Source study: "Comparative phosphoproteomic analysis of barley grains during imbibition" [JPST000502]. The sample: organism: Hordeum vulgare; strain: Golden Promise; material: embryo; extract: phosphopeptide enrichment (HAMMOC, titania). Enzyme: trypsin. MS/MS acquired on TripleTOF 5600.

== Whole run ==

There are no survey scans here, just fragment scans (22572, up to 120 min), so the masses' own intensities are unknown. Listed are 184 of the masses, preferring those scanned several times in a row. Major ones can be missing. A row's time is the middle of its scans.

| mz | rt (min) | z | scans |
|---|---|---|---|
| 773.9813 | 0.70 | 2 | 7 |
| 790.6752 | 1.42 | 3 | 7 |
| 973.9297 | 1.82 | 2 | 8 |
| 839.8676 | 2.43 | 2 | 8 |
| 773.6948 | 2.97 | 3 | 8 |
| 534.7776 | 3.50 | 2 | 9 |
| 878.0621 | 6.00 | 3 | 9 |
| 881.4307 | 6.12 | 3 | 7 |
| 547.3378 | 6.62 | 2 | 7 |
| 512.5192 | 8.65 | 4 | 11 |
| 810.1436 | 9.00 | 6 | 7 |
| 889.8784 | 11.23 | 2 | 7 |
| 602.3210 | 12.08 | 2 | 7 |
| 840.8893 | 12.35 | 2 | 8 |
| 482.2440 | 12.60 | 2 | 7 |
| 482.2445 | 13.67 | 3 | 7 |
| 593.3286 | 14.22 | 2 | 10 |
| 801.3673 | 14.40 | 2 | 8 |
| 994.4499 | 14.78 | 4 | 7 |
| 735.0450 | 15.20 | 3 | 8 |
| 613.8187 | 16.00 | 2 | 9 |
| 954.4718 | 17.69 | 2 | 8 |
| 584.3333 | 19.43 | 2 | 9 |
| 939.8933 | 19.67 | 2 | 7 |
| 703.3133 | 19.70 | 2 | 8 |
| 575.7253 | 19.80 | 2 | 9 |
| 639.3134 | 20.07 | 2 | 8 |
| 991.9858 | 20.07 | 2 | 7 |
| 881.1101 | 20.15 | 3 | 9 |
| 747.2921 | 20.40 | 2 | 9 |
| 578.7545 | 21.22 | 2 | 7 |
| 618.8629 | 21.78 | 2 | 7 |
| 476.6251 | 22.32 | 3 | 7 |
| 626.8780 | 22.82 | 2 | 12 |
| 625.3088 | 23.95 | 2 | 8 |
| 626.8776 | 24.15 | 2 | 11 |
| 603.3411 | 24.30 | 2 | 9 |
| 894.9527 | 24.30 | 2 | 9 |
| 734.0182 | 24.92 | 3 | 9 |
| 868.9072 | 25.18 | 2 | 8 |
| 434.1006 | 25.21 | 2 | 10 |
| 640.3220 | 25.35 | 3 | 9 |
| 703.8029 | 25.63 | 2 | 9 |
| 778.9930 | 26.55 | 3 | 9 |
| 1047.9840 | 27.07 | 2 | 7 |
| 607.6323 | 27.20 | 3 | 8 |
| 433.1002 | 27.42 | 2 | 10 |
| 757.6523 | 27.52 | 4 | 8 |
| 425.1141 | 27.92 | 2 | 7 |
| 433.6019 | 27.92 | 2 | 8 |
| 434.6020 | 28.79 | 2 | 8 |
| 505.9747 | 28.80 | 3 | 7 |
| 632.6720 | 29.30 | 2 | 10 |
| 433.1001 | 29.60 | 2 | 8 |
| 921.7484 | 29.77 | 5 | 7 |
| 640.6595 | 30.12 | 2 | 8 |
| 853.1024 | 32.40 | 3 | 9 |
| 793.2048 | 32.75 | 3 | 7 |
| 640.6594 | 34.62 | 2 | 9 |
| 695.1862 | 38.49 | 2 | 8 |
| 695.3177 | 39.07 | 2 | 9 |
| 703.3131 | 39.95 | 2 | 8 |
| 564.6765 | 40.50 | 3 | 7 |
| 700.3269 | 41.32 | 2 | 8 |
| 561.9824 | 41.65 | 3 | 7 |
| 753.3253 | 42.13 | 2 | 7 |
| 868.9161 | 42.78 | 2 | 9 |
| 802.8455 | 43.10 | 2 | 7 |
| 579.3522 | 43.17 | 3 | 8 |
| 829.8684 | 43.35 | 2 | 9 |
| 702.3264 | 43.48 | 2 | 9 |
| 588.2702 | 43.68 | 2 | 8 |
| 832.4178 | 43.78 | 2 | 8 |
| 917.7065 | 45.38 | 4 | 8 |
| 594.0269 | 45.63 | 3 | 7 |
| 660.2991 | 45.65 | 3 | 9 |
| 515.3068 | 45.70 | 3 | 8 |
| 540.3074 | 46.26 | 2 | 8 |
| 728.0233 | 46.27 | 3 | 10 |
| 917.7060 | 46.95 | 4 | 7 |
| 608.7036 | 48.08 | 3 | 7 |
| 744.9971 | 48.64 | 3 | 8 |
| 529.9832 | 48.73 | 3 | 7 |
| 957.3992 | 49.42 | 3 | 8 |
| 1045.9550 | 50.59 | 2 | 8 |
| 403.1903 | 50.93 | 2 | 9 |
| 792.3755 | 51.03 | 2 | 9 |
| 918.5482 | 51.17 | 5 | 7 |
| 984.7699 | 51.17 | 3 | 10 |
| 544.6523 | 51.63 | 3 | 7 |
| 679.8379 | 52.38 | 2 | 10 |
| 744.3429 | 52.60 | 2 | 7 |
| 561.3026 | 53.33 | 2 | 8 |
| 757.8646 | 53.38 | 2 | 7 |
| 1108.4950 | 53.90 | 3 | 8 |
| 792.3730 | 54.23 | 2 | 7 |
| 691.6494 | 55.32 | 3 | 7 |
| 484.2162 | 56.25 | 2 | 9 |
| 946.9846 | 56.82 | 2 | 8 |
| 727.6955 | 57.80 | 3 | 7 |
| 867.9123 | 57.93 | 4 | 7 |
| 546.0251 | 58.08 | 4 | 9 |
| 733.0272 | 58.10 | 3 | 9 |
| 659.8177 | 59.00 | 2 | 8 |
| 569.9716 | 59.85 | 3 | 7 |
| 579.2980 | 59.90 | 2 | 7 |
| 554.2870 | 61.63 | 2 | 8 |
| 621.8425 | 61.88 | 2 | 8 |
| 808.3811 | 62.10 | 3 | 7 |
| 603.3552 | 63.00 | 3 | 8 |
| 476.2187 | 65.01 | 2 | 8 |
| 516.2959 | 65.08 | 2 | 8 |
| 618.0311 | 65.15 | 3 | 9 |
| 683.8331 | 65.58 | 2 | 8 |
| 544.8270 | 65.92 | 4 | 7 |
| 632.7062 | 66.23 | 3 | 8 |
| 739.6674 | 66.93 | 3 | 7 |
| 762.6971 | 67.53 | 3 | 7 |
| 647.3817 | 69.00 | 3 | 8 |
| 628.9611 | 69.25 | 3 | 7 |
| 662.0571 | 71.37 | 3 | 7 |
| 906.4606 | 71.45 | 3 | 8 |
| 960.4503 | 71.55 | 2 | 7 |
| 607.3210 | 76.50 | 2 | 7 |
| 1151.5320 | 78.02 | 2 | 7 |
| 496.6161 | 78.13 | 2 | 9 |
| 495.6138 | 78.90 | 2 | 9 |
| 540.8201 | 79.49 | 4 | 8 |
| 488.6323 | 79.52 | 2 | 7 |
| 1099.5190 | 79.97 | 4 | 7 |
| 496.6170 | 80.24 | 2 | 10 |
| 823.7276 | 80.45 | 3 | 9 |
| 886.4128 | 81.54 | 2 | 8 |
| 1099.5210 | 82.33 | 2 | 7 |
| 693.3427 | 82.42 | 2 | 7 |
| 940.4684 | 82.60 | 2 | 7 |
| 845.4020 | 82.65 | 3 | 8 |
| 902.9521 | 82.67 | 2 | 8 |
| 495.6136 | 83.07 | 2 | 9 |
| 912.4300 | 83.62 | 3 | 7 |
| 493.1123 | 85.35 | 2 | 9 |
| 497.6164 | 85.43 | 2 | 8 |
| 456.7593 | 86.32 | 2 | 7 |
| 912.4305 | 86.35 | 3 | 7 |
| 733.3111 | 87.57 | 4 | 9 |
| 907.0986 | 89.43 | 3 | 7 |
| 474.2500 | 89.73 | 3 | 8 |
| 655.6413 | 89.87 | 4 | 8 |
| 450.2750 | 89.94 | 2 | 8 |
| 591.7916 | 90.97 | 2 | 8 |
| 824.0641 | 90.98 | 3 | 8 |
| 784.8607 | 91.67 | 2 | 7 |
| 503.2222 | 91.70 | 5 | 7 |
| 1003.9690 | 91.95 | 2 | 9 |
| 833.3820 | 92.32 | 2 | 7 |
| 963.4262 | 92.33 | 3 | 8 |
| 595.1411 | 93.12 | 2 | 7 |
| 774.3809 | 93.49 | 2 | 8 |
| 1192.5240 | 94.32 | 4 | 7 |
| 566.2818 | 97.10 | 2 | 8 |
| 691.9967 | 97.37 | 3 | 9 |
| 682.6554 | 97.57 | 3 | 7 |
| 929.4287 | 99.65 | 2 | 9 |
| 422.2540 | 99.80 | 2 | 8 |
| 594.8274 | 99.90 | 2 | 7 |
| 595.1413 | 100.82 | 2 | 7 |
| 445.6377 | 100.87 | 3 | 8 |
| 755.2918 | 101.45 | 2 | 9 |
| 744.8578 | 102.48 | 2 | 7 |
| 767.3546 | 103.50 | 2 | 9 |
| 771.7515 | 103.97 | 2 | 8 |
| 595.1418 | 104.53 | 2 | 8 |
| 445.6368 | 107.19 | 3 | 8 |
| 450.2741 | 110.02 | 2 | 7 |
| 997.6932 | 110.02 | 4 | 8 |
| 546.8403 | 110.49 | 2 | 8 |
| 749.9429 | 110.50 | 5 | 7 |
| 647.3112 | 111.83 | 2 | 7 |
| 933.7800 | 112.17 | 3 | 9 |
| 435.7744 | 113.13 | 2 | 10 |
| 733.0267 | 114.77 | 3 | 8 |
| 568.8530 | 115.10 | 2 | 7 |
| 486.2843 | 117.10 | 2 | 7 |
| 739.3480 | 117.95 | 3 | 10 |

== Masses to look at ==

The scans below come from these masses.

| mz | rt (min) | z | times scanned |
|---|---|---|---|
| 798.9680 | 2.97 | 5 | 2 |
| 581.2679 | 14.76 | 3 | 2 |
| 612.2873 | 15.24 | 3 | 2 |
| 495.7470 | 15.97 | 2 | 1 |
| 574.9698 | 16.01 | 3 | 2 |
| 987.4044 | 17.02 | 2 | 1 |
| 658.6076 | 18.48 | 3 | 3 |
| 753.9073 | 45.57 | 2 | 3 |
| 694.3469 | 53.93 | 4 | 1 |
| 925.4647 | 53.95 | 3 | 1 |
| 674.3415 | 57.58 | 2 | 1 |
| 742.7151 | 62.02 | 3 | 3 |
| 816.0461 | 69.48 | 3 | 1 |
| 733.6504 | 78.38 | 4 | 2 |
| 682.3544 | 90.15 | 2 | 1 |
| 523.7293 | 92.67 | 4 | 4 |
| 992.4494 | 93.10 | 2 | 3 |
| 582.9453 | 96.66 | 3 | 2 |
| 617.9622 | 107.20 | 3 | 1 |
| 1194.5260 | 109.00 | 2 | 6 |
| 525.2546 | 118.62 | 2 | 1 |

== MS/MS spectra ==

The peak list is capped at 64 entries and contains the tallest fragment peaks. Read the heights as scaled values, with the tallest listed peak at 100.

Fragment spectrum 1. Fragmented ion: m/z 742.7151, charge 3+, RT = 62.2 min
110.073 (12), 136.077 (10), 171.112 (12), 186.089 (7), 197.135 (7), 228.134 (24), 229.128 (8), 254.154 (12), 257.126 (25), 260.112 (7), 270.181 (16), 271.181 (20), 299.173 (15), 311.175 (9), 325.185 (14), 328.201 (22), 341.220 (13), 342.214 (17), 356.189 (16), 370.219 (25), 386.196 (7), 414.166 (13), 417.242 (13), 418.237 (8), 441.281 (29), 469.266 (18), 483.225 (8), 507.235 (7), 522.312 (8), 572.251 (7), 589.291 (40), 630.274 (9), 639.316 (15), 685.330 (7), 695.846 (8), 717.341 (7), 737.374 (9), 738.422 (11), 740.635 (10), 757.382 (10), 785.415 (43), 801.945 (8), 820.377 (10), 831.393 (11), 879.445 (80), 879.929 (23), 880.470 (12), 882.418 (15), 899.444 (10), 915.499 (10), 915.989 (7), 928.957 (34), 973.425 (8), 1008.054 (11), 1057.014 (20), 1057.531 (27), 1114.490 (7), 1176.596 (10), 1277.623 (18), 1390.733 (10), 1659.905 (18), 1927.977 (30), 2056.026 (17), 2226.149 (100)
Fragment matches:
imm(H) 110.07
b2+ 171.11
b3+ 228.13
internal GGAA 257.13
internal VGL 270.18
b4+ 299.17
internal AVGL 341.22
y4+ 417.24
y6+ 589.29
y13-H3PO4++ 639.32
y14-H3PO4++ 695.85
y8+ 785.42
y16-H3PO4++ 801.95
y17++ 879.45
y9-NH3+ 882.42
y9+ 899.44
y19-H3PO4++ 915.50
y18++ 928.96
y22-H3PO4++ 1008.05
y22++ 1057.01
y12-H3PO4+ 1176.60
y13-H3PO4+ 1277.62
y14-H3PO4+ 1390.73
y17-H3PO4+ 1659.91
y19+ 1927.98
y21+ 2056.03
Potential peptides:
* LGGAAVGLVITAS(ph)HNPVGDNGVK (0.65)
* LGGAAVGLVIT(ph)ASHNPVGDNGVK (0.30)
The fragments leave the site open.

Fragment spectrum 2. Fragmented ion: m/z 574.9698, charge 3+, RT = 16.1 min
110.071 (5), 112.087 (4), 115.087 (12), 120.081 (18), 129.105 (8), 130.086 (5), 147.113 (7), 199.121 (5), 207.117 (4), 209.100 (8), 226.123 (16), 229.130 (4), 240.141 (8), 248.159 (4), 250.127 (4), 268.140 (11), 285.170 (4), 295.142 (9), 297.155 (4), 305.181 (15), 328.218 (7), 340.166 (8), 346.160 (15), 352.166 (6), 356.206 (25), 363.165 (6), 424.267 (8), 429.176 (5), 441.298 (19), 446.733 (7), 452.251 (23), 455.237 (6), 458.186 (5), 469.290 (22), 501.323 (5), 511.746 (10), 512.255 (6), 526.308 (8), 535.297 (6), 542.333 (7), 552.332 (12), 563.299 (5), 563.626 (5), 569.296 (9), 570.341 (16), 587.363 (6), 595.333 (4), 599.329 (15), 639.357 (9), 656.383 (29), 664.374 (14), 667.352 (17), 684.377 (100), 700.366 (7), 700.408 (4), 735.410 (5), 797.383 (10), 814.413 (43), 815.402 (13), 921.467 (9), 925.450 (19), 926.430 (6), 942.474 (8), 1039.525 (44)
Fragment matches:
imm(R-NH3) 112.09
imm(F) 120.08
y1-NH3+ 130.09
y1+ 147.11
y2+ 248.16
b2-NH3+ 268.14
b2+ 285.17
y3+ 305.18
internal FFG 352.17
b3+ 356.21
internal NTF 363.17
a4+ 441.30
b8-NH3++ 446.73
y4+ 452.25
b4+ 469.29
y9-NH3++ 511.75
b5-H2O+ 552.33
parent-NH3+++ 569.30
b5+ 570.34
y5+ 599.33
a6+ 656.38
b6-NH3+ 667.35
b6+ 684.38
y6+ 700.37
y7-NH3+ 797.38
y7+ 814.41
y8-NH3+ 925.45
y8+ 942.47
y9+ 1039.53
Potential peptides:
* RQAITNPQNTFFGTK (0.99)

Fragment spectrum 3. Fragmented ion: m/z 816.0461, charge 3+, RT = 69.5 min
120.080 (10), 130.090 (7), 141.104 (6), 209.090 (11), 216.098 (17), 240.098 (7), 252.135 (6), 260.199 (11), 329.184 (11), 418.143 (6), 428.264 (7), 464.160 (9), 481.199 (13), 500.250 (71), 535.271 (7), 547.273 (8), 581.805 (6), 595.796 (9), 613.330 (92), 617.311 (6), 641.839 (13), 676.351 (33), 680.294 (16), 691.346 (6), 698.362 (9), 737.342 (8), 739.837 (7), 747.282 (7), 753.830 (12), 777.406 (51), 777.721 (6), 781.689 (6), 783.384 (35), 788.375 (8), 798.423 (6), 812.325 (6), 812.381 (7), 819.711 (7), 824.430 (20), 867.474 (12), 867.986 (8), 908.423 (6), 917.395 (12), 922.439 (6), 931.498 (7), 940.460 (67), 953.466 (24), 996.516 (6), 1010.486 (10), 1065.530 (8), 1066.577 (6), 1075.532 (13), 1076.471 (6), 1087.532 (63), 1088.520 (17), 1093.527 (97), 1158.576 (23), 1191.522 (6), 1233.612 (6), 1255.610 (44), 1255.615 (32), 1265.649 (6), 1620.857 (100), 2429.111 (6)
Fragment matches:
imm(F) 120.08
y2+ 260.20
b4+ 500.25
y9-H2O++ 535.27
b10-H3PO4++ 547.27
b11-H3PO4++ 595.80
b5+ 613.33
y6+ 676.35
b12++ 680.29
b13++ 753.83
y7+ 777.41
parent-H3PO4+++ 783.38
b7+ 824.43
y16++ 917.40
y8-H2O+ 922.44
y8+ 940.46
b8+ 953.47
b9+ 1010.49
y9+ 1087.53
b10-H3PO4+ 1093.53
y10+ 1158.58
b10+ 1191.52
y11+ 1255.62
Potential peptides:
* RDLDLPNEGT(ph)PAFYTGTEELK (0.99)

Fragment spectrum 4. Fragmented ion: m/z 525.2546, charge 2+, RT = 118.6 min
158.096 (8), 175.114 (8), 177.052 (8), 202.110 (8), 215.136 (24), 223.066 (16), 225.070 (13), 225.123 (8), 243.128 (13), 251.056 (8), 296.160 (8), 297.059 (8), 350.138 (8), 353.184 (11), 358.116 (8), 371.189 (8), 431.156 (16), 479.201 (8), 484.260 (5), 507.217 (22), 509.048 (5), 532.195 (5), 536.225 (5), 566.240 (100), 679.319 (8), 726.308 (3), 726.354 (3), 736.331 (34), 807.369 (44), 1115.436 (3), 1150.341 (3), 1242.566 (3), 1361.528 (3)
Fragment matches:
y1-NH3+ 158.10
a2+ 215.14
b2-H2O+ 225.12
b2+ 243.13
b3-H2O+ 296.16
b4-H2O+ 353.18
b4+ 371.19
y4+ 479.20
y5+ 566.24
y6+ 679.32
y7+ 736.33
y8+ 807.37
Potential peptides:
* ELAGISSNCR (0.99)

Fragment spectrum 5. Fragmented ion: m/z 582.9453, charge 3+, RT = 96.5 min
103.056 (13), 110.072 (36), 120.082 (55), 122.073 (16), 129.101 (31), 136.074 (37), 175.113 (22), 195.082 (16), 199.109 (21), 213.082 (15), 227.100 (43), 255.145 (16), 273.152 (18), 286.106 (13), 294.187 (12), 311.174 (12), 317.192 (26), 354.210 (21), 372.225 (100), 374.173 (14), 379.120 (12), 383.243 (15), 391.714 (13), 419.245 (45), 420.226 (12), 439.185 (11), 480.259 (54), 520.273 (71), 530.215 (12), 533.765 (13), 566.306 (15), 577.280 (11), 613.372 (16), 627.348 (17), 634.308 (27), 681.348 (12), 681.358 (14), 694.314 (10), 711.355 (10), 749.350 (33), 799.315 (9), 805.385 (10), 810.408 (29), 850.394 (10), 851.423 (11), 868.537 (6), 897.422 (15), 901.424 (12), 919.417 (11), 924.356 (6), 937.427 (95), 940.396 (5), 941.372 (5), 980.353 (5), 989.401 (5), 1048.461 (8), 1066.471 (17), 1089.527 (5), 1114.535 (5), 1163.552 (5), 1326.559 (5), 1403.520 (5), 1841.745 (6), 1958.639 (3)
Fragment matches:
imm(F) 120.08
y1-H2O+ 129.10
b3-H2O+ 255.15
b3+ 273.15
y2+ 294.19
b4-H2O+ 354.21
b4+ 372.23
internal PEF 374.17
internal PDPE 439.19
y4+ 520.27
parent-NH3+++ 577.28
y5+ 634.31
b7+ 681.36
y6+ 749.35
b8+ 810.41
y7+ 850.39
b9+ 897.42
y8-H2O+ 919.42
y8+ 937.43
y9-H2O+ 1048.46
y9+ 1066.47
Potential peptides:
* SGKVPDPESTDNPEFK (0.99)

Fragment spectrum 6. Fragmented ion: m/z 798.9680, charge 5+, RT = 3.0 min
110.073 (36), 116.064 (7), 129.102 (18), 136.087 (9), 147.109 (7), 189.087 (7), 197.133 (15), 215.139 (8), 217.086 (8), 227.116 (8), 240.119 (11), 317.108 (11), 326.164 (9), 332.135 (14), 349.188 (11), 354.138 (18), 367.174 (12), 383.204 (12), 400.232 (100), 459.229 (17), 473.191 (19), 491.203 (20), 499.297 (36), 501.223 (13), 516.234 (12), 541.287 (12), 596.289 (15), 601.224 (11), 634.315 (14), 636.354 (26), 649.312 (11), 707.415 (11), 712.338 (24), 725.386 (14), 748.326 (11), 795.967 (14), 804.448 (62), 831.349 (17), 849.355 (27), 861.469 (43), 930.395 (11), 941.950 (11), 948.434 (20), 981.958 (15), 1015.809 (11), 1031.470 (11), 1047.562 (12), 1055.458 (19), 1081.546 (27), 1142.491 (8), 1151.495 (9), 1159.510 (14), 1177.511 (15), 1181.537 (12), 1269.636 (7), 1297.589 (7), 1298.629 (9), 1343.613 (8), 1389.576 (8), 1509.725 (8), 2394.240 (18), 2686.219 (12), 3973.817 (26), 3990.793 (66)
Fragment matches:
imm(H) 110.07
a2+ 189.09
b2+ 217.09
internal SND 317.11
b3+ 354.14
internal HQT 367.17
y3-NH3+ 383.20
y3+ 400.23
internal PVFD 459.23
b4-H2O+ 473.19
b4+ 491.20
y4+ 499.30
b9-H2O++ 516.23
y10++ 541.29
internal PVFDH 596.29
b16+++ 634.32
y5+ 636.35
y12++ 649.31
y7+ 804.45
b7-H2O+ 831.35
b7+ 849.36
y8+ 861.47
b8-H2O+ 930.40
b16-H2O++ 941.95
b8+ 948.43
b9-H2O+ 1031.47
y10+ 1081.55
b10-H2O+ 1159.51
b10+ 1177.51
y24++ 1343.61
y24+ 2686.22
Potential peptides:
* ESHHQTEVTQKPVFDHQDSFSNDSEGYGPAHVPQR (0.90)

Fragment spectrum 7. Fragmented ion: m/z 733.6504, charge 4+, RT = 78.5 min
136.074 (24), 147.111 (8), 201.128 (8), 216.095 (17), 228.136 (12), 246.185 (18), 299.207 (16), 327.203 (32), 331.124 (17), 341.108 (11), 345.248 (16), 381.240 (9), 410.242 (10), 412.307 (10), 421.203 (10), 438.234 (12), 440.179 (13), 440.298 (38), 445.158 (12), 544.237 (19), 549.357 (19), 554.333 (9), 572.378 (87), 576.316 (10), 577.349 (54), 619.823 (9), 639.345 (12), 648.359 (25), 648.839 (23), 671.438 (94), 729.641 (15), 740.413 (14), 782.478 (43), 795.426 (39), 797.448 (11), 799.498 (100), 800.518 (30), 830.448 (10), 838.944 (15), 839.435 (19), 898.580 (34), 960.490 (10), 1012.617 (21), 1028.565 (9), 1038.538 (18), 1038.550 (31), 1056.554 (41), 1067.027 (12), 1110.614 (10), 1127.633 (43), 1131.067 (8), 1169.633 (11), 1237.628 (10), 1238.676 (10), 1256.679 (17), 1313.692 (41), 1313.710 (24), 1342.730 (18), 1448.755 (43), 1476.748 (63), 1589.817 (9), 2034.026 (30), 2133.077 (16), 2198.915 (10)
Fragment matches:
imm(Y) 136.07
y1+ 147.11
internal SQ 216.10
internal VQ 228.14
y2+ 246.19
internal VQV 327.20
internal SQD 331.12
y3+ 345.25
b4+ 440.30
a5+ 549.36
y6+ 572.38
b11-H2O++ 576.32
b5+ 577.35
b13-H2O++ 648.36
b13-NH3++ 648.84
y7+ 671.44
b6+ 740.41
y8-NH3+ 782.48
b15++ 795.43
b7+ 797.45
y8+ 799.50
b16++ 838.94
y9+ 898.58
b18++ 960.49
y10+ 1012.62
a10+ 1028.57
b10-H2O+ 1038.55
b10+ 1056.55
b20++ 1067.03
y11-NH3+ 1110.61
y11+ 1127.63
b21++ 1131.07
b11+ 1169.63
b24++ 1237.63
b12-H2O+ 1238.68
b12+ 1256.68
b13+ 1313.69
y13+ 1342.73
a14+ 1448.76
b14+ 1476.75
b15+ 1589.82
b19+ 2034.03
b20+ 2133.08
Potential peptides:
* RVALHYGTGTISGYISQDNVQVGGLVVK (0.99)

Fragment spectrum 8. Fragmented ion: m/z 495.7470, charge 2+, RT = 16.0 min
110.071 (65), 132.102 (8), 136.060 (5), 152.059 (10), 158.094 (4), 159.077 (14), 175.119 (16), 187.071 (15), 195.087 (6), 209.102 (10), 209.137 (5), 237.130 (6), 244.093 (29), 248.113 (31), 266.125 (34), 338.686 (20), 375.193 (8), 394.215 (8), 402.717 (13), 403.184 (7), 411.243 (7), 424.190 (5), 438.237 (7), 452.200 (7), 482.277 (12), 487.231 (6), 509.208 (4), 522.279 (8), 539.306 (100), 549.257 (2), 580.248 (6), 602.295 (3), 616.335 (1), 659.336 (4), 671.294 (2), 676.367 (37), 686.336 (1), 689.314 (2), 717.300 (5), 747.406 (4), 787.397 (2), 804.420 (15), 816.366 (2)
Fragment matches:
imm(H) 110.07
y1-NH3+ 158.09
a2+ 159.08
y1+ 175.12
b2+ 187.07
internal HG 195.09
internal AH 209.10
b3+ 244.09
internal GAH 266.13
y6++ 338.69
y3-NH3+ 394.22
y8++ 402.72
internal HGAH 403.18
y3+ 411.24
y9++ 438.24
y4+ 482.28
parent-NH3++ 487.23
b6+ 509.21
y5-NH3+ 522.28
y5+ 539.31
b7+ 580.25
y6-NH3+ 659.34
y6+ 676.37
a8+ 689.31
b8+ 717.30
y7+ 747.41
y8-NH3+ 787.40
y8+ 804.42
b9+ 816.37
Potential peptides:
* DAGAHGAHVR (0.99)

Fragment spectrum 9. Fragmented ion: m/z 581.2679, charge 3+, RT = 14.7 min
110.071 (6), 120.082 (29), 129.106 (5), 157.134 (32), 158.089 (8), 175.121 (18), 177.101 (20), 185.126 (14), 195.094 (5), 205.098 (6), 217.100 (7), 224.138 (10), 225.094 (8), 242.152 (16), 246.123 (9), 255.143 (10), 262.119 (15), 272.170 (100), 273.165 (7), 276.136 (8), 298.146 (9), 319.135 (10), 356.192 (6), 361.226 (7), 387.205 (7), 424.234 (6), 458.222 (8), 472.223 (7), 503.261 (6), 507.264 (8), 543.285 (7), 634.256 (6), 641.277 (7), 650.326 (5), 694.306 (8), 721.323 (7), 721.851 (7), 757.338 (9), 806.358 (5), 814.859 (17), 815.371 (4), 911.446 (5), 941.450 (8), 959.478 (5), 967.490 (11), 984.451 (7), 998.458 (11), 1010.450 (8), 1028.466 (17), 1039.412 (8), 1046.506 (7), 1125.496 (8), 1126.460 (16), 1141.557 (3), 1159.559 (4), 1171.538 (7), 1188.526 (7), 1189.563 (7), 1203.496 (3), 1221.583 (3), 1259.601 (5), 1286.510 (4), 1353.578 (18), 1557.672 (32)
Fragment matches:
imm(H) 110.07
imm(F) 120.08
a2+ 157.13
y1+ 175.12
internal GF-CO 177.10
b2+ 185.13
internal GF 205.10
b3-H2O+ 224.14
b3+ 242.15
y2-NH3+ 255.14
internal FN 262.12
y2+ 272.17
internal AGF 276.14
b5+ 503.26
y5-H3PO4+ 543.29
y5+ 641.28
y15-NH3++ 806.36
y15++ 814.86
y9-H3PO4+ 941.45
y10-H3PO4+ 1028.47
y9+ 1039.41
y10+ 1126.46
y11-H3PO4+ 1141.56
y12+ 1353.58
y14+ 1557.67
Potential peptides:
* LAGFNLSSSSHTST(ph)PR (0.60)
* LAGFNLSSSSHTS(ph)TPR (0.20)
* LAGFNLSSSSHT(ph)STPR (0.15)
The fragments leave the site open.

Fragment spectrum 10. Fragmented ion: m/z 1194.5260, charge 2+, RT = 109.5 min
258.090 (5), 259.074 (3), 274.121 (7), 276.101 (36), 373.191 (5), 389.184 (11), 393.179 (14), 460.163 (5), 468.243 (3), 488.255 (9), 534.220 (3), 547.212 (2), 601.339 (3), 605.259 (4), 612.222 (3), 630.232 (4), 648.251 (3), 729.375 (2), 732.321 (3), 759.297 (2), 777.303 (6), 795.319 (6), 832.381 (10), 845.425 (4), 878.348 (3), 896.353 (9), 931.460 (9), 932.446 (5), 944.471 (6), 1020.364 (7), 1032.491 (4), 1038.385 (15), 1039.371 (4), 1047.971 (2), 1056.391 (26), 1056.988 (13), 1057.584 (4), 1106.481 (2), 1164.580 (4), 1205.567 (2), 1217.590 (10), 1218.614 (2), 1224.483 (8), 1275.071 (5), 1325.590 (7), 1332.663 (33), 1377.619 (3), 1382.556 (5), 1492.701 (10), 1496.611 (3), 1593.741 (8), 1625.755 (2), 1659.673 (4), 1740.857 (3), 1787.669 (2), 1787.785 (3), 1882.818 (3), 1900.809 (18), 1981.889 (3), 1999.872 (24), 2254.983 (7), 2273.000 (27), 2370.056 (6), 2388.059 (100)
Fragment matches:
y2-H2O+ 258.09
internal LC(cam) 274.12
y2+ 276.10
internal VLC(cam) 373.19
y3+ 389.18
b4+ 460.16
y4+ 488.26
y5+ 601.34
b6-H2O+ 630.23
b6+ 648.25
b7-H2O+ 777.30
b7+ 795.32
b8-H2O+ 878.35
b8+ 896.35
b9-H2O+ 1038.39
b9-NH3+ 1039.37
b9+ 1056.39
y10+ 1164.58
y11-H2O+ 1217.59
b11+ 1224.48
y12+ 1332.66
b13+ 1382.56
y13+ 1492.70
b14+ 1496.61
y14+ 1593.74
b15+ 1659.67
b17-H2O+ 1882.82
b17+ 1900.81
b18-H2O+ 1981.89
b18+ 1999.87
b20-H2O+ 2254.98
b20+ 2273.00
parent+ 2388.06
Potential peptides:
* DDQTSTFTC(cam)PAGTNYQIVLC(cam)P (0.99)

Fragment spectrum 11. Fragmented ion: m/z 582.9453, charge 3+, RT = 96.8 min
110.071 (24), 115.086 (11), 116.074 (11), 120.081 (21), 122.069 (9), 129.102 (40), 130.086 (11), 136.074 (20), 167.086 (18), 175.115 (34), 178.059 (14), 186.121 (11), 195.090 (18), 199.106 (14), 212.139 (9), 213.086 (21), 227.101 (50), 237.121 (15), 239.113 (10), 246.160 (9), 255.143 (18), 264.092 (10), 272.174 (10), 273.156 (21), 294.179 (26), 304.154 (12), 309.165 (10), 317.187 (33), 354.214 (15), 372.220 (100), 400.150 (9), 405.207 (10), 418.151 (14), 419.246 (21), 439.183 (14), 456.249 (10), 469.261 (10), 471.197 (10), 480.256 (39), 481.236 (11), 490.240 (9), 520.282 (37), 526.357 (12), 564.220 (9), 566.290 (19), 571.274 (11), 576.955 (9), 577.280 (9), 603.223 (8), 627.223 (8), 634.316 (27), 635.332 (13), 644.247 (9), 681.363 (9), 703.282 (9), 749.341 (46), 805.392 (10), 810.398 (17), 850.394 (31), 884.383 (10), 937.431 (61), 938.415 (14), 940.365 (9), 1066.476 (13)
Same precursor as scan 5 and at about the same time. The peaks in common include scan 5's b8+, y2+, y4+, y5+, y6+, y7+, y8+ and y9+.
Fragment matches:
imm(F) 120.08
y1-H2O+ 129.10
y1-NH3+ 130.09
internal PE-CO 199.11
internal PD 213.09
internal PE 227.10
b3-H2O+ 255.14
b3+ 273.16
y2+ 294.18
b4-H2O+ 354.21
b4+ 372.22
y3-H2O+ 405.21
internal PDPE 439.18
y4+ 520.28
b6-H2O+ 566.29
parent-NH3+++ 577.28
y5+ 634.32
b7+ 681.36
y6+ 749.34
b8+ 810.40
y7+ 850.39
y8+ 937.43
y9+ 1066.48
Potential peptides:
* SGKVPDPESTDNPEFK (0.99)

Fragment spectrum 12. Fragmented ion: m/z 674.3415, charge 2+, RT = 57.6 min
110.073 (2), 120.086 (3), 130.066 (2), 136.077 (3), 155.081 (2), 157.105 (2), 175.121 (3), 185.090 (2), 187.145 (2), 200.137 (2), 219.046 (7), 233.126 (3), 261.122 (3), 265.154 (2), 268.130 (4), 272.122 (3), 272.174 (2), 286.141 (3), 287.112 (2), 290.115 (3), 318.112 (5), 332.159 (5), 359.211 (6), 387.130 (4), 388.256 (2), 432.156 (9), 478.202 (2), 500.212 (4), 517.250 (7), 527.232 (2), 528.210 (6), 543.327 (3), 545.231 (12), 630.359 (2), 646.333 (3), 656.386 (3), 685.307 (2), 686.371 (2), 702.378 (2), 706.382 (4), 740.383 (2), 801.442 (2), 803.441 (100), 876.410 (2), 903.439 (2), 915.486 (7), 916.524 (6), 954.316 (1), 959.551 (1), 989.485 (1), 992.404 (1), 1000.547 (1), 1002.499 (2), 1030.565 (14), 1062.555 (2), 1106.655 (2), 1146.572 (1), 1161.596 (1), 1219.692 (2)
Fragment matches: nothing assigned
Potential peptides: unknown

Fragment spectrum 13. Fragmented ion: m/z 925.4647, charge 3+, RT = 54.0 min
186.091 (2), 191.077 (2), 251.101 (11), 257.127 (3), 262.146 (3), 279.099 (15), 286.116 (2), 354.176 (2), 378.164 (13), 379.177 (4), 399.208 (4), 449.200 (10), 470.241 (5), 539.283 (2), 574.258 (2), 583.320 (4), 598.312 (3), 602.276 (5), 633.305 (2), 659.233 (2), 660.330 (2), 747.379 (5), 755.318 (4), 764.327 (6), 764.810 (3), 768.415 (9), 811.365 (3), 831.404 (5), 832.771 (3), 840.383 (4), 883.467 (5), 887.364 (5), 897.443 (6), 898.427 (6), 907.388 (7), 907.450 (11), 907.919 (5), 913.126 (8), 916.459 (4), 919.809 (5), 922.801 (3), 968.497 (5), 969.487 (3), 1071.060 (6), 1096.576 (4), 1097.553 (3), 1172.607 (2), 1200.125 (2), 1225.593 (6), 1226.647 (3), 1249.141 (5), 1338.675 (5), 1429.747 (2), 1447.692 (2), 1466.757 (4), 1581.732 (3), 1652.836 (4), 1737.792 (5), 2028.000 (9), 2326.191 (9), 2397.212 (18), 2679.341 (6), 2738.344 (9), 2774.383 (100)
Fragment matches:
a2+ 251.10
y2+ 262.15
b2+ 279.10
b3+ 378.16
y3+ 399.21
b4+ 449.20
y4+ 470.24
y5+ 583.32
b7+ 747.38
y7+ 768.42
b15-NH3++ 831.40
y23+++ 832.77
y16++ 883.47
y8+ 897.44
y9+ 968.50
y19++ 1071.06
y11+ 1225.59
y12+ 1338.68
y13+ 1466.76
y15+ 1652.84
y18+ 2028.00
y21+ 2326.19
y22+ 2397.21
parent+ 2774.38
Potential peptides:
* DYVAGQIFDLADKLEQAEGQLAHSR (0.99)

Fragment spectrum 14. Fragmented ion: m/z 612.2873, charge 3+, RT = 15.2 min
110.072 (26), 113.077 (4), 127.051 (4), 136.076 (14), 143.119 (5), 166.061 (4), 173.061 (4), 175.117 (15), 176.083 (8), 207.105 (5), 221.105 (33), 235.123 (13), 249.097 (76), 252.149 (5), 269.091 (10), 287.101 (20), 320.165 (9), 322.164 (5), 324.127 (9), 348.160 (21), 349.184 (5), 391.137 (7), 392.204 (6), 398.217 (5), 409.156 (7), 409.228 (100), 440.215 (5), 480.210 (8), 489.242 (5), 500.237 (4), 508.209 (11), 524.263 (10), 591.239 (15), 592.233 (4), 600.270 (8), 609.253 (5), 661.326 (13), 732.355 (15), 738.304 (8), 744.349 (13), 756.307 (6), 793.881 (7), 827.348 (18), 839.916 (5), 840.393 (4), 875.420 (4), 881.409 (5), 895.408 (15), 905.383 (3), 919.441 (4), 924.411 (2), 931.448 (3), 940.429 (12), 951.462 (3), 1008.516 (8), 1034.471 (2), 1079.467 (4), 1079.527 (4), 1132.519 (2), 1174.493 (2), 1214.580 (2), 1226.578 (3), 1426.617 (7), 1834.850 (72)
Fragment matches:
imm(H) 110.07
imm(Y) 136.08
y1+ 175.12
a2+ 221.11
b2+ 249.10
internal AHD 324.13
b3+ 348.16
y3-NH3+ 392.20
internal C(cam)TF 409.16
y3+ 409.23
y4+ 524.26
b5-H2O+ 591.24
b5+ 609.25
y5+ 661.33
y6+ 732.36
b6-H2O+ 738.30
y12++ 744.35
b6+ 756.31
y13++ 793.88
b7+ 827.35
y7+ 895.41
b8+ 940.43
y8+ 1008.52
y9+ 1079.53
b12+ 1426.62
parent+ 1834.85
Potential peptides:
* (pyro)-QHVC(cam)TFALYAHDPHR (0.99)

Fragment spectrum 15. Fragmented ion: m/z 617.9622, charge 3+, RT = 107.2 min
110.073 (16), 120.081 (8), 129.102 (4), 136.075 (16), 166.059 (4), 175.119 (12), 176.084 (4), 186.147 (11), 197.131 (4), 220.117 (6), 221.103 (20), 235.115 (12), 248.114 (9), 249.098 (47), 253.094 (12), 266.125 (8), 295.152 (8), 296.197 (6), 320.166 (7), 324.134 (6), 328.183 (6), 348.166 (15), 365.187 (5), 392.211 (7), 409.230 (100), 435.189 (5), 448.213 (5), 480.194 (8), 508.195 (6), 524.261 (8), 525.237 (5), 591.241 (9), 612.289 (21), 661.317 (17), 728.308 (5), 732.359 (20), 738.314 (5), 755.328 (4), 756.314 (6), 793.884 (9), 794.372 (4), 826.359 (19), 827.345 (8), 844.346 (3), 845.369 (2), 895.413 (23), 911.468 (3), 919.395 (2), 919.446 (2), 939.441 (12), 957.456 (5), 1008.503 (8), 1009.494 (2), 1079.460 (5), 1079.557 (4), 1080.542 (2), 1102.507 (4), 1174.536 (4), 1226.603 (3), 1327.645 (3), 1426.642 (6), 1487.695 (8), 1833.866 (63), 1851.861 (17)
Relative to scan 14, the neutral mass is about 17.02 Da heavier. Recurring here: scan 14's y1+, y3+, y4+, y5+, y6+, y7+, y8+ and y13++. Shifted by that mass: that scan's b2+ to 266.13, b3+ to 365.19, b8+ to 957.46.
Fragment matches:
imm(H) 110.07
imm(F) 120.08
imm(Y) 136.08
y1+ 175.12
b2-H2O+ 248.11
b2-NH3+ 249.10
internal HD 253.09
b2+ 266.13
y2-NH3+ 295.15
b3-NH3+ 348.17
b3+ 365.19
y3-NH3+ 392.21
y3+ 409.23
y7++ 448.21
internal C(cam)TFA 480.19
b4-NH3+ 508.20
y4+ 524.26
parent-NH3+++ 612.29
y5+ 661.32
y6+ 732.36
b6-H2O+ 755.33
b6-NH3+ 756.31
y13++ 793.88
b7-H2O+ 826.36
b7-NH3+ 827.35
y7+ 895.41
b8-H2O+ 939.44
b8+ 957.46
y8+ 1008.50
y9+ 1079.56
b9-H2O+ 1102.51
b10-NH3+ 1174.54
y10+ 1226.60
y11+ 1327.65
b12-NH3+ 1426.64
y12+ 1487.70
parent+ 1851.86
Potential peptides:
* QHVC(cam)TFALYAHDPHR (0.99)

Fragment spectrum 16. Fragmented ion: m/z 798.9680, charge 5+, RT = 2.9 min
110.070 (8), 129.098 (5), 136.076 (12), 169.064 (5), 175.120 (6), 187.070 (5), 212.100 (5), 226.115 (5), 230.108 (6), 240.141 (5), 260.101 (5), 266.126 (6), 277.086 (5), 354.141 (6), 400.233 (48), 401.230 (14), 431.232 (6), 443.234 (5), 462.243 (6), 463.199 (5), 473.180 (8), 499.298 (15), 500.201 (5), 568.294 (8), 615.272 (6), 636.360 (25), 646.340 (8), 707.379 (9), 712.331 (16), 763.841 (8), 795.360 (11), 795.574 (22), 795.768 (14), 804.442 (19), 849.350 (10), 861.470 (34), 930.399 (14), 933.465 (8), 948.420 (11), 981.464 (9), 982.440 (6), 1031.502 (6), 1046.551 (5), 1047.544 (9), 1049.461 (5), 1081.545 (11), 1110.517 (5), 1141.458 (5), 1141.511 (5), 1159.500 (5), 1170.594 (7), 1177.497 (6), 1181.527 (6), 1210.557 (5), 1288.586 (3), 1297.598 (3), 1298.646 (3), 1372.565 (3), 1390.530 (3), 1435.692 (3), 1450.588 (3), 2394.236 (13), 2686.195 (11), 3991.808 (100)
The same precursor as scan 6 and at about the same time. The peaks in common include that scan's b8+, y3+, y4+, y5+, y7+, y8+, y10+ and y24+.
Fragment matches:
imm(H) 110.07
imm(Y) 136.08
y1+ 175.12
internal EG 187.07
internal HQ 266.13
b3+ 354.14
y3+ 400.23
y8++ 431.23
internal HVPQ 462.24
b4-H2O+ 473.18
y4+ 499.30
y5+ 636.36
y14++ 763.84
parent-H2O^5 795.36
parent-NH3^5 795.57
parent-NH3^5 isotope 795.77
y7+ 804.44
b7+ 849.35
y8+ 861.47
b8-H2O+ 930.40
b8+ 948.42
y26+++ 981.46
b9+ 1049.46
y10+ 1081.55
b10-H2O+ 1159.50
b11-NH3+ 1288.59
y24+ 2686.20
Potential peptides:
* ESHHQTEVTQKPVFDHQDSFSNDSEGYGPAHVPQR (0.90)

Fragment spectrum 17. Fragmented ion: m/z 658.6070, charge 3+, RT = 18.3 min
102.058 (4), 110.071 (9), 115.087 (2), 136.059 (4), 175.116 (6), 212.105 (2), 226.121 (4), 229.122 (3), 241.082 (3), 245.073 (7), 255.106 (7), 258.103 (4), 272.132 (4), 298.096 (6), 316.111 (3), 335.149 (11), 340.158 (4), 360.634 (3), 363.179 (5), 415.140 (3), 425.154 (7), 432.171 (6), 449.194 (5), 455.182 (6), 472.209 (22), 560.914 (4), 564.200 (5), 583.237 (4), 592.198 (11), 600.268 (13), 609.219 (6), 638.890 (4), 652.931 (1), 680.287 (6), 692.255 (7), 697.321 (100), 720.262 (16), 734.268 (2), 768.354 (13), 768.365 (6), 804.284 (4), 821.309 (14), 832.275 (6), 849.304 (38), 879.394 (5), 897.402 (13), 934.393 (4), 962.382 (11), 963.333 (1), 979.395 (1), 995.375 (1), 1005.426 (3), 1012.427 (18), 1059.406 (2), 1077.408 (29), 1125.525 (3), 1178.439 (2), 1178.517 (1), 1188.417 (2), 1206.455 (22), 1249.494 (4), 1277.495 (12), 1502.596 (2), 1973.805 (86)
Fragment matches:
imm(H) 110.07
y1+ 175.12
internal PQ 226.12
b2-NH3+ 255.11
b2+ 272.13
internal HC(cam) 298.10
y2+ 335.15
b5++ 360.63
internal PQH 363.18
b3-NH3+ 415.14
b6++ 425.15
b3+ 432.17
y3-NH3+ 455.18
y3+ 472.21
a4+ 564.20
y4-NH3+ 583.24
b4+ 592.20
y4+ 600.27
parent-NH3+++ 652.93
y5-NH3+ 680.29
y5+ 697.32
b5+ 720.26
y6+ 768.35
a6+ 821.31
b6-NH3+ 832.28
b6+ 849.30
y7-H2O+ 879.39
y7+ 897.40
a7+ 934.39
b7+ 962.38
y8+ 1012.43
b8-H2O+ 1059.41
b8+ 1077.41
y9+ 1125.53
b9+ 1206.46
a10+ 1249.49
b10+ 1277.50
b12+ 1502.60
parent+ 1973.81
Potential peptides:
* DRC(cam)C(cam)QELDEAPQHC(cam)R (0.98)

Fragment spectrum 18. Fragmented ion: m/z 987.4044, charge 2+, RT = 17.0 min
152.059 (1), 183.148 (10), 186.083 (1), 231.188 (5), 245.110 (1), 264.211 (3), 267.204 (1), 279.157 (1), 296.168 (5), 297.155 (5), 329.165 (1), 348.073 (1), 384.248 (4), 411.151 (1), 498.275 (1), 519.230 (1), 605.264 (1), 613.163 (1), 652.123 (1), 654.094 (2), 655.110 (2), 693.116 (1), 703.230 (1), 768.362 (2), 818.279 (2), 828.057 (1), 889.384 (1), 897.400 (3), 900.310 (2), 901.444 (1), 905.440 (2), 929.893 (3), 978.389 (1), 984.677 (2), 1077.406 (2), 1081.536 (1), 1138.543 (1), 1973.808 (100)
The same neutral mass as scan 17, at another charge. The peaks in common include that scan's b8+, y6+ and y7+.
Fragment matches:
b5-NH3+ 703.23
y6+ 768.36
y7+ 897.40
y14++ 929.89
parent-H2O++ 978.39
b8+ 1077.41
parent+ 1973.81
Potential peptides:
* DRC(cam)C(cam)QELDEAPQHC(cam)R (0.60)

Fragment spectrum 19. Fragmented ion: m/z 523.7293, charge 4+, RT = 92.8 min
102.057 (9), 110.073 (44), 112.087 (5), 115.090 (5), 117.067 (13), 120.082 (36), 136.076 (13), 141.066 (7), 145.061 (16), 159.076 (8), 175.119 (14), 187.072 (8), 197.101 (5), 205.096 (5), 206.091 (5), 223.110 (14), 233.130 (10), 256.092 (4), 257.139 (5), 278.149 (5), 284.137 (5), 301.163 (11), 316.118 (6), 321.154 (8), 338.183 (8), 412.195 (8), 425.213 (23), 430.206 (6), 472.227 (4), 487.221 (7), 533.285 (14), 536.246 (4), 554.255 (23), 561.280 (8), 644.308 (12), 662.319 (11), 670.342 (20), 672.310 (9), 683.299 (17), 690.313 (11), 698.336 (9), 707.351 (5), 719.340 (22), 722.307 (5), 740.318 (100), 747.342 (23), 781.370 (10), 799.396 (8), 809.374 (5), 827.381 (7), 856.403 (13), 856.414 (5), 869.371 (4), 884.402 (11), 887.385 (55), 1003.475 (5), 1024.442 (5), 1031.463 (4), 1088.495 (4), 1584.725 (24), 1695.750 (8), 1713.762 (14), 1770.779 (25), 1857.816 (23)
Fragment matches: nothing assigned
Potential peptides: unidentified

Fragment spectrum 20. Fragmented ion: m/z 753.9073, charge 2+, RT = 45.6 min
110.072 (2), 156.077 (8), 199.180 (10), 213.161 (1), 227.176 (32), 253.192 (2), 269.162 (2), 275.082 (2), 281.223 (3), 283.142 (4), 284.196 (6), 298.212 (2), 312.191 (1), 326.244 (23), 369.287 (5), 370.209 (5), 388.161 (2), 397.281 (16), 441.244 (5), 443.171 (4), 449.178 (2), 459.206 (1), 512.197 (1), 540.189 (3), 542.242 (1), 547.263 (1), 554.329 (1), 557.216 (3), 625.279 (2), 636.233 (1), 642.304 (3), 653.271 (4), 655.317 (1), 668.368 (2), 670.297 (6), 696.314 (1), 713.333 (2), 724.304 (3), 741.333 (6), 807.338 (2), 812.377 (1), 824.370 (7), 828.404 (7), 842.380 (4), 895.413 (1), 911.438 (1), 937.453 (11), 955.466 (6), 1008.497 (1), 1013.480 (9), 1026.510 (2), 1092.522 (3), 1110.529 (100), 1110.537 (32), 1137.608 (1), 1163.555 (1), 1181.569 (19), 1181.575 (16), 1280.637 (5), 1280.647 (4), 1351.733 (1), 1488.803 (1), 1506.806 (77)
Fragment matches:
imm(H) 110.07
y1+ 156.08
a2+ 199.18
b2+ 227.18
y2+ 269.16
internal PGQ 283.14
internal LVA 284.20
b3+ 326.24
a4+ 369.29
y3+ 370.21
b4+ 397.28
y4+ 441.24
internal PGQC(cam) 443.17
y10-NH3++ 547.26
y5+ 554.33
internal PGQC(cam)N 557.22
y6+ 668.37
internal PGQC(cam)NL 670.30
y7+ 828.40
y9+ 1013.48
y10-H2O+ 1092.52
y10+ 1110.54
b11+ 1137.61
y11-H2O+ 1163.56
y11+ 1181.58
y12+ 1280.64
b13+ 1351.73
parent+ 1506.81
Potential peptides:
* LLVAPGQC(cam)NLATIH (0.99)

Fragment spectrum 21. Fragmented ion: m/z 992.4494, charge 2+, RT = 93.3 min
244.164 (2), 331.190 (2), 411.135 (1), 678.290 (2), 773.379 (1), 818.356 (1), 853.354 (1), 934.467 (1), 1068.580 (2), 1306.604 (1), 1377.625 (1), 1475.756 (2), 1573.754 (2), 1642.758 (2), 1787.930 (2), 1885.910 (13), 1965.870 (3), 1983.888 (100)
Fragment matches:
y2+ 244.16
y3+ 331.19
b3+ 411.14
b6+ 678.29
y8+ 773.38
b8-H3PO4+ 818.36
y11+ 1068.58
y13+ 1306.60
y14+ 1377.63
y16-H3PO4+ 1475.76
y16+ 1573.75
b17-H3PO4+ 1642.76
parent+ 1983.89
Potential peptides:
* S(ph)RSPVAAS(ph)PVVNGEAASPK (0.60)
* SRS(ph)PVAAS(ph)PVVNGEAASPK (0.25)
The fragments leave the site open.

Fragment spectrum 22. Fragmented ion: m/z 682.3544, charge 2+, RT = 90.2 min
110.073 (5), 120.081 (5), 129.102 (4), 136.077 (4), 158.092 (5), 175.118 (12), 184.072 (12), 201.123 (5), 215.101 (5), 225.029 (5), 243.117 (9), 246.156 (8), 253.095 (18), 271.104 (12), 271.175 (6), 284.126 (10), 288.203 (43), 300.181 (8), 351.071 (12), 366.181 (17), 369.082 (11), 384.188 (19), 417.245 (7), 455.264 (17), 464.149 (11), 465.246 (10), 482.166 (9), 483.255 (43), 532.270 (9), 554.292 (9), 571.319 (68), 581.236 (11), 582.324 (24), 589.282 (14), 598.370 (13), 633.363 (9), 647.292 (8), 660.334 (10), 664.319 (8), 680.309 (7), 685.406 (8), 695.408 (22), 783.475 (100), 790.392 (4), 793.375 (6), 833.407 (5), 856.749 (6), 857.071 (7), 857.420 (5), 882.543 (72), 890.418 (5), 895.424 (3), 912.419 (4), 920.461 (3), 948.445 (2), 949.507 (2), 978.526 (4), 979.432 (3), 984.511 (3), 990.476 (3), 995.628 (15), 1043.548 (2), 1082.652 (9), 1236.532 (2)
Fragment matches:
y1-NH3+ 158.09
y1+ 175.12
b3-H3PO4+ 184.07
internal SL 201.12
b2+ 225.03
b4-H3PO4+ 271.10
y2-NH3+ 271.18
internal PAD 284.13
y2+ 288.20
b4-H2O+ 351.07
b4+ 369.08
b5-H3PO4+ 384.19
b5-H2O+ 464.15
b5+ 482.17
b6-H3PO4+ 483.26
y5-NH3+ 554.29
y5+ 571.32
b6+ 581.24
b7-H3PO4+ 582.32
parent-H3PO4++ 633.36
b7+ 680.31
b8-H3PO4+ 695.41
y7+ 783.48
b8+ 793.38
y8+ 882.54
b11-H3PO4+ 978.53
y9+ 995.63
y10+ 1082.65
Potential peptides:
* S(ph)GGSLVVLPADLR (0.99)

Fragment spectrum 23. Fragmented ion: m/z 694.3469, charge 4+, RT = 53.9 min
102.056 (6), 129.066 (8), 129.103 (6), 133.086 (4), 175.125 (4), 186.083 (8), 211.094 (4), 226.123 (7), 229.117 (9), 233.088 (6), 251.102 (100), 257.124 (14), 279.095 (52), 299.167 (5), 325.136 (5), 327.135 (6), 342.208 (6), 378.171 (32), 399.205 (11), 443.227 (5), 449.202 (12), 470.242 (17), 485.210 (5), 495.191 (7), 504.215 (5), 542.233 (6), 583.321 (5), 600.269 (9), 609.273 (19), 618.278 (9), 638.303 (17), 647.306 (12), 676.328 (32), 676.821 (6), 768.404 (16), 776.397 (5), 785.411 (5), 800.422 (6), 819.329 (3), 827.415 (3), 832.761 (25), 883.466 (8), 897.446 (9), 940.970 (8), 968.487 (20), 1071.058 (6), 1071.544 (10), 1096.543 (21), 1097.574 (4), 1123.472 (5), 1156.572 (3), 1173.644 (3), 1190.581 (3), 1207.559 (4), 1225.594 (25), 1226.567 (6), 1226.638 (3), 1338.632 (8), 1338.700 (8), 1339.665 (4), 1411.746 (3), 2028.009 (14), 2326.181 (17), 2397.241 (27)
Same neutral mass as scan 13, in a different charge state and at about the same time. The peaks in common include scan 13's y11+, y12+, y16++, y18+, y19++, y21+, y22+ and y23+++.
Fragment matches:
imm(E) 102.06
internal AG 129.07
internal DL 229.12
a2+ 251.10
internal AGQ 257.12
b2+ 279.10
b3+ 378.17
y3+ 399.21
b4+ 449.20
y4+ 470.24
y5+ 583.32
y7+ 768.40
y23+++ 832.76
y16++ 883.47
y8+ 897.45
y17++ 940.97
y9+ 968.49
y19++ 1071.06
y10+ 1096.54
y22-NH3++ 1190.58
y11-H2O+ 1207.56
y11+ 1225.59
y12+ 1338.70
y18+ 2028.01
y21+ 2326.18
y22+ 2397.24
Potential peptides:
* DYVAGQIFDLADKLEQAEGQLAHSR (0.99)

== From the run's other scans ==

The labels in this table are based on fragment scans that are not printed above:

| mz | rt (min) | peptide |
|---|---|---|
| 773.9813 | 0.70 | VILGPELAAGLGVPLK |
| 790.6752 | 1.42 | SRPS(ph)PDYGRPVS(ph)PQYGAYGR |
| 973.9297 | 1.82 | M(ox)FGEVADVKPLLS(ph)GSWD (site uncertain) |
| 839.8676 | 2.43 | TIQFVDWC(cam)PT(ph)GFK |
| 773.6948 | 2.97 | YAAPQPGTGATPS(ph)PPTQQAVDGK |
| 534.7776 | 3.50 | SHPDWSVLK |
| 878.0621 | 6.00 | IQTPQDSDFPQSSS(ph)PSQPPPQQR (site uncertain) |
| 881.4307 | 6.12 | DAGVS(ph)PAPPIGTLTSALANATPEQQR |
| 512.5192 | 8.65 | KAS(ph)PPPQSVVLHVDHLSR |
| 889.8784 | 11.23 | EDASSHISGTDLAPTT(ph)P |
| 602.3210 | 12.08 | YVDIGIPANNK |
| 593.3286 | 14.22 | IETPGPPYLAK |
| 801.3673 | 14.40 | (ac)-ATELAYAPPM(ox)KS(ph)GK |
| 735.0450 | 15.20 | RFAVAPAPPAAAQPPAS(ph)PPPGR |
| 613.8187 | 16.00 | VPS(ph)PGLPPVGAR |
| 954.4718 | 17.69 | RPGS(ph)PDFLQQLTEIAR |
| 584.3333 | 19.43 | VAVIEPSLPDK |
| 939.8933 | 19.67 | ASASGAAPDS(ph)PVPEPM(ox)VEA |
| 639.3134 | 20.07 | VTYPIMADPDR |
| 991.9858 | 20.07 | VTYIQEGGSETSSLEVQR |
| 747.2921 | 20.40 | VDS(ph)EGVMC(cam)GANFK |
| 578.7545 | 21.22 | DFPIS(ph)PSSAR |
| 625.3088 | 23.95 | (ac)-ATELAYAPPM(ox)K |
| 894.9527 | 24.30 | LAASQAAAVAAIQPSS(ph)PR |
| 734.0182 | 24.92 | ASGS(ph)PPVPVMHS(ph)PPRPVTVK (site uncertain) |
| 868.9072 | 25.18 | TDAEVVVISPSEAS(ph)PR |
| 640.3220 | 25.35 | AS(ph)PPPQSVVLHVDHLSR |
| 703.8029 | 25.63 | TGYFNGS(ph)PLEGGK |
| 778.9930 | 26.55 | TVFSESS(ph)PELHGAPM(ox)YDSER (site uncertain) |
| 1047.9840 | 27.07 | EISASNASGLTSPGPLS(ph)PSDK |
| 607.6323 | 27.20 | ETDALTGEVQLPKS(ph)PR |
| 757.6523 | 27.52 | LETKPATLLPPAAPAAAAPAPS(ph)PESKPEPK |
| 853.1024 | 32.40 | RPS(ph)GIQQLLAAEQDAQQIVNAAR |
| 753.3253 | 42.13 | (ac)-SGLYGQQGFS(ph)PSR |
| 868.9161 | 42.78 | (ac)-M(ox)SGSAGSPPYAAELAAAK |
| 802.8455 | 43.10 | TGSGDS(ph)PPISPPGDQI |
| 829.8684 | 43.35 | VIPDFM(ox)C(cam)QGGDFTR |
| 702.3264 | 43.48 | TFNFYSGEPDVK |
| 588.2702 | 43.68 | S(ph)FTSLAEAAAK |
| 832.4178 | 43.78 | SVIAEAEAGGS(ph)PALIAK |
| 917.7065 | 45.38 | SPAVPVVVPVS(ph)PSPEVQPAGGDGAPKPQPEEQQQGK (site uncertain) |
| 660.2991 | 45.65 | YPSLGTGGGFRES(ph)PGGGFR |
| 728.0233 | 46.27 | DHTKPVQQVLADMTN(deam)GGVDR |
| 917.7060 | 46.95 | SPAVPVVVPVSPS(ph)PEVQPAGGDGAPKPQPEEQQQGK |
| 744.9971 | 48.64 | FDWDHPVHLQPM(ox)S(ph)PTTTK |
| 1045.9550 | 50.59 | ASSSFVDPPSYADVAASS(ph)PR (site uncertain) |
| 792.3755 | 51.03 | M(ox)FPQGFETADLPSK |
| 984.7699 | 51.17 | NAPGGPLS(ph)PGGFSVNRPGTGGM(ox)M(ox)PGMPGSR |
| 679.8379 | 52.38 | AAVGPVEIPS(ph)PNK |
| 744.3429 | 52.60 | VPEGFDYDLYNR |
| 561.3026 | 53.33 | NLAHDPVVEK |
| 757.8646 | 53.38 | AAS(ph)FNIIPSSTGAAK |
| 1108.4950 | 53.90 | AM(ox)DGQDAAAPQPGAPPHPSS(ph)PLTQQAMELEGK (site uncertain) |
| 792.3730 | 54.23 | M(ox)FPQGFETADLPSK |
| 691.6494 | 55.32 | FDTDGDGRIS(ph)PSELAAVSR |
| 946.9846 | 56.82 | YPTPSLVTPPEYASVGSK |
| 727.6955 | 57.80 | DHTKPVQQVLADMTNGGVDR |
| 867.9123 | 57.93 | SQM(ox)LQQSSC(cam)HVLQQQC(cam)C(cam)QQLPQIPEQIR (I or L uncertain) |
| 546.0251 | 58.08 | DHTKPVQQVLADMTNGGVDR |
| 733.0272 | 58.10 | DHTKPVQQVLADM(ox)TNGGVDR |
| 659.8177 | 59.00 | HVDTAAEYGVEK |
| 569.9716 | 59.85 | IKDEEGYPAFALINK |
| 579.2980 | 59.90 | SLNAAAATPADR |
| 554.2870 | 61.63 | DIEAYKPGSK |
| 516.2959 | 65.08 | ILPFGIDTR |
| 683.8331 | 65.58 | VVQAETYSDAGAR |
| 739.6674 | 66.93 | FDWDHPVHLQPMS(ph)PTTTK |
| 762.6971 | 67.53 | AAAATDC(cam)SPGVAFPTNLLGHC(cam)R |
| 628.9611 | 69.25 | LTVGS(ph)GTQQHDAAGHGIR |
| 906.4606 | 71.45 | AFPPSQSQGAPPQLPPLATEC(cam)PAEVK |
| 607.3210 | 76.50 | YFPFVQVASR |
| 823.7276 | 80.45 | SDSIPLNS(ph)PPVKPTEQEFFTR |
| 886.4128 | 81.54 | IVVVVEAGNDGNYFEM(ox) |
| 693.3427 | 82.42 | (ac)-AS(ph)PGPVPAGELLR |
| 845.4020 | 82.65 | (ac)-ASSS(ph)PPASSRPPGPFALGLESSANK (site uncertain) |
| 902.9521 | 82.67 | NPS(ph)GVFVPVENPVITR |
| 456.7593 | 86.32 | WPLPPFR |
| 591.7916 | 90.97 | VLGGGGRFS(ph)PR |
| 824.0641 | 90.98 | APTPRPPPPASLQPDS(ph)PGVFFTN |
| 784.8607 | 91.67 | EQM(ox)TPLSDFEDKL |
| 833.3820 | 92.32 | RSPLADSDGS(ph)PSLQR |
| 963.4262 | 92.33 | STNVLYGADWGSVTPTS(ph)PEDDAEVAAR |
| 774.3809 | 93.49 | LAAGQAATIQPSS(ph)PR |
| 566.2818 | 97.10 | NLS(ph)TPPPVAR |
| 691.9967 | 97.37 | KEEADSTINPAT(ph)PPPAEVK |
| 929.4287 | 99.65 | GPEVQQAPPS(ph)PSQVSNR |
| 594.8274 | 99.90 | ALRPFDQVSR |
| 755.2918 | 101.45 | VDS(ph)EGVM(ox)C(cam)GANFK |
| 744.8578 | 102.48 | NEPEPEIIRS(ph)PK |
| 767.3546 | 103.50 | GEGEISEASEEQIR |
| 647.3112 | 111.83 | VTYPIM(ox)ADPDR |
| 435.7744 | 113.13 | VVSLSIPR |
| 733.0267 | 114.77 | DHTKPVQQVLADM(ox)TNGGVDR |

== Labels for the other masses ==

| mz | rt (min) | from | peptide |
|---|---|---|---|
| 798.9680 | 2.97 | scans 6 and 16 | ESHHQTEVTQKPVFDHQDSFSNDSEGYGPAHVPQR |
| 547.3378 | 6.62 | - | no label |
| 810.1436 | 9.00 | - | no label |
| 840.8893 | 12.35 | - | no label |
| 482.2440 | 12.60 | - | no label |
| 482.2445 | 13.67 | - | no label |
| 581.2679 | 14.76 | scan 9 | LAGFNLSSSSHTST(ph)PR (site uncertain) |
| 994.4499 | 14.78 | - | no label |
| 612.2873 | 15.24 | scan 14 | (pyro)-QHVC(cam)TFALYAHDPHR |
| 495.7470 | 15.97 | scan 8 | DAGAHGAHVR |
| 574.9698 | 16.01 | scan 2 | RQAITNPQNTFFGTK |
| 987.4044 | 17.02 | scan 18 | DRC(cam)C(cam)QELDEAPQHC(cam)R (uncertain) |
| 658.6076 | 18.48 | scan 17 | DRC(cam)C(cam)QELDEAPQHC(cam)R |
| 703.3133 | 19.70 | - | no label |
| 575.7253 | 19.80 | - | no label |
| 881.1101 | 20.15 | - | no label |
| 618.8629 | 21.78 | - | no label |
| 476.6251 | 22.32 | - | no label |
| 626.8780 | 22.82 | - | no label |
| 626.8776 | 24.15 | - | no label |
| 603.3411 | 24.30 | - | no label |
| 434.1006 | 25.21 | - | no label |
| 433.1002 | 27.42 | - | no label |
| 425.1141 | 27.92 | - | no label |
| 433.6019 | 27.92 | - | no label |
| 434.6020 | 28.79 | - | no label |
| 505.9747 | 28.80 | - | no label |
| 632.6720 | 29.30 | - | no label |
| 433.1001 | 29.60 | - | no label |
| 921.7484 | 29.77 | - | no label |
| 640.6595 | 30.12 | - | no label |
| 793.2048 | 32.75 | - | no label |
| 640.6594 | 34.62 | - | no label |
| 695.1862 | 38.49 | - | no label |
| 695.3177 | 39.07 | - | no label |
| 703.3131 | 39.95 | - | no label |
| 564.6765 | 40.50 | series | probably an ethoxylated polymer, in a series with steps of C2H4O |
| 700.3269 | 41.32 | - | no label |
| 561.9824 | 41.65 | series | probably an ethoxylated polymer, in a series with steps of C2H4O |
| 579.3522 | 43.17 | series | probably an ethoxylated polymer, in a series with steps of C2H4O |
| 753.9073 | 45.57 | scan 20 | LLVAPGQC(cam)NLATIH |
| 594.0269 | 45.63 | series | probably an ethoxylated polymer, in a series with steps of C2H4O |
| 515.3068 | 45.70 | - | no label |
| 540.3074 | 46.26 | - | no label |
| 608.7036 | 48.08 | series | probably an ethoxylated polymer, in a series with steps of C2H4O |
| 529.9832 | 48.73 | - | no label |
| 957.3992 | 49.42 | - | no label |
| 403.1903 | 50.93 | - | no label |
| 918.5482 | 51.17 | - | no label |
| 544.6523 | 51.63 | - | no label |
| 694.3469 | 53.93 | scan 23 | DYVAGQIFDLADKLEQAEGQLAHSR |
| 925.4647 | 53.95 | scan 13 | DYVAGQIFDLADKLEQAEGQLAHSR |
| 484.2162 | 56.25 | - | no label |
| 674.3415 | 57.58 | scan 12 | no label |
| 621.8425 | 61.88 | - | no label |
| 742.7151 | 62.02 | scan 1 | LGGAAVGLVITAS(ph)HNPVGDNGVK (site uncertain) |
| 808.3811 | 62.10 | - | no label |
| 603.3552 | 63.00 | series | probably an ethoxylated polymer, in a series with steps of C2H4O |
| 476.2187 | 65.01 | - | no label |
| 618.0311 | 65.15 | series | probably an ethoxylated polymer, in a series with steps of C2H4O |
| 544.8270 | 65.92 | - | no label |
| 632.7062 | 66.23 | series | probably an ethoxylated polymer, in a series with steps of C2H4O |
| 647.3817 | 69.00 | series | probably an ethoxylated polymer, in a series with steps of C2H4O |
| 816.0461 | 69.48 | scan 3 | RDLDLPNEGT(ph)PAFYTGTEELK |
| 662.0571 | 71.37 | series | probably an ethoxylated polymer, in a series with steps of C2H4O |
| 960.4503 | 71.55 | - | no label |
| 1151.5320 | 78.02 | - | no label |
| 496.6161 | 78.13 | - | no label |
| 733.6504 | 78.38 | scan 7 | RVALHYGTGTISGYISQDNVQVGGLVVK |
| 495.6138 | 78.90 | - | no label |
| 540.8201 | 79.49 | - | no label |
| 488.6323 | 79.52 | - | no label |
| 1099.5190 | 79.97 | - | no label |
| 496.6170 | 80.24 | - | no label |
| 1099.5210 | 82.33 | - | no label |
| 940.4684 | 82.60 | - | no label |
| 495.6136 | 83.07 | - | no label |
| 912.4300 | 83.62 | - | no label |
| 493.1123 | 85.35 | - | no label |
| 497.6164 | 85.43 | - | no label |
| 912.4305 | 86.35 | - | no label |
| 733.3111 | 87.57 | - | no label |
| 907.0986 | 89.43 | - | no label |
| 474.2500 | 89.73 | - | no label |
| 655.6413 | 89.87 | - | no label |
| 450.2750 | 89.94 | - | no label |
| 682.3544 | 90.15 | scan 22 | S(ph)GGSLVVLPADLR |
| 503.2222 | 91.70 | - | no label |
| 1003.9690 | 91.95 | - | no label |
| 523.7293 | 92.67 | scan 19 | no label |
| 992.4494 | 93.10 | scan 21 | S(ph)RSPVAAS(ph)PVVNGEAASPK (site uncertain) |
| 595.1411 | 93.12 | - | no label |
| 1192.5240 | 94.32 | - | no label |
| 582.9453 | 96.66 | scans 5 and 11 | SGKVPDPESTDNPEFK |
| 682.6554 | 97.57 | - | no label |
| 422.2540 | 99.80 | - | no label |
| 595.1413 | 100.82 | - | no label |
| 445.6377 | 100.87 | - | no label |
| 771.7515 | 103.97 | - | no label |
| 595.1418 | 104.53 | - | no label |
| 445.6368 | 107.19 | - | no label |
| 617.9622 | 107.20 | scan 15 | QHVC(cam)TFALYAHDPHR |
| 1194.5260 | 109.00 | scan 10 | DDQTSTFTC(cam)PAGTNYQIVLC(cam)P |
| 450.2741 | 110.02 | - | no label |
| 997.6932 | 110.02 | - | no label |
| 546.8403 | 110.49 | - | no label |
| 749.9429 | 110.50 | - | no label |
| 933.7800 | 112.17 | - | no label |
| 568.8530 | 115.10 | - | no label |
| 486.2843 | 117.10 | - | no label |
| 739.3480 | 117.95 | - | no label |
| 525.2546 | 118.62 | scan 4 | ELAGISSNCR |